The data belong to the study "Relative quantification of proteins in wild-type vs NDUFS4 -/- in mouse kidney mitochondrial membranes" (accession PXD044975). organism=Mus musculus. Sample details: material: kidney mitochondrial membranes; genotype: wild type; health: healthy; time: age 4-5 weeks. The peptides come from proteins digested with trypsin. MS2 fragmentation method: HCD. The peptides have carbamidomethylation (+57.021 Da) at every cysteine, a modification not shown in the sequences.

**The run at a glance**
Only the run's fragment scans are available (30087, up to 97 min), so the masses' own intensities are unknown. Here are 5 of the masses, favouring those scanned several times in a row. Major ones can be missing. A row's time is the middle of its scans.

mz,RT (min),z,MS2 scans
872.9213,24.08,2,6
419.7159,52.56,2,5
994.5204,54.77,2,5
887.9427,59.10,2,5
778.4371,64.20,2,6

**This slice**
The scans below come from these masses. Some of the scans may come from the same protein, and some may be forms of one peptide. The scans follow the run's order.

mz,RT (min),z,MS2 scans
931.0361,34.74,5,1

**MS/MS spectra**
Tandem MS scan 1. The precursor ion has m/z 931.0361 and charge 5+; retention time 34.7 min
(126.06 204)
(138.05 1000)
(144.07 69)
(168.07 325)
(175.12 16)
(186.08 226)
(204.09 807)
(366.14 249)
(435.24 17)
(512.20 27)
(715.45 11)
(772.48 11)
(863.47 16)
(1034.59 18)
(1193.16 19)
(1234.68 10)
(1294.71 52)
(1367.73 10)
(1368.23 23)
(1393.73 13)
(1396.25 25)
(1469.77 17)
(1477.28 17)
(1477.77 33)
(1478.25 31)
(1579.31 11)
Marked peaks:
175.12: y1 +R
435.24: y3 +PY
1034.59: y8
1393.73: y11 +PFD
138.05: HexNAc fragment
144.07: HexNAc fragment
168.07: HexNAc-2H2O
186.08: HexNAc-H2O
204.09: HexNAc
366.14: HexHexNAc
512.20: HexHexNAcFuc
863.47: Y1+++
1193.16: Y0++
1294.71: Y1++
1367.73: Y1+Fuc++
1396.25: Y2++
1477.28: Y3++
1368.23: Y1+Fuc++ M+1
1477.77: Y3++ M+1
Sequence: VVLVNTTHKPFDIHVLHPYR plus an N-glycan near 2264 Da; its composition is open, taking the precursor as the M+2 isotope peak
Assignment confidence: probable, 90%
Could also be: nothing close

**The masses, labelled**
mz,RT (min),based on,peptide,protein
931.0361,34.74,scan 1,"VVLVNTTHKPFDIHVLHPYR with an N-glycan of about 2264 Da, composition not settled, taking the precursor as the M+2 isotope peak",Lrp2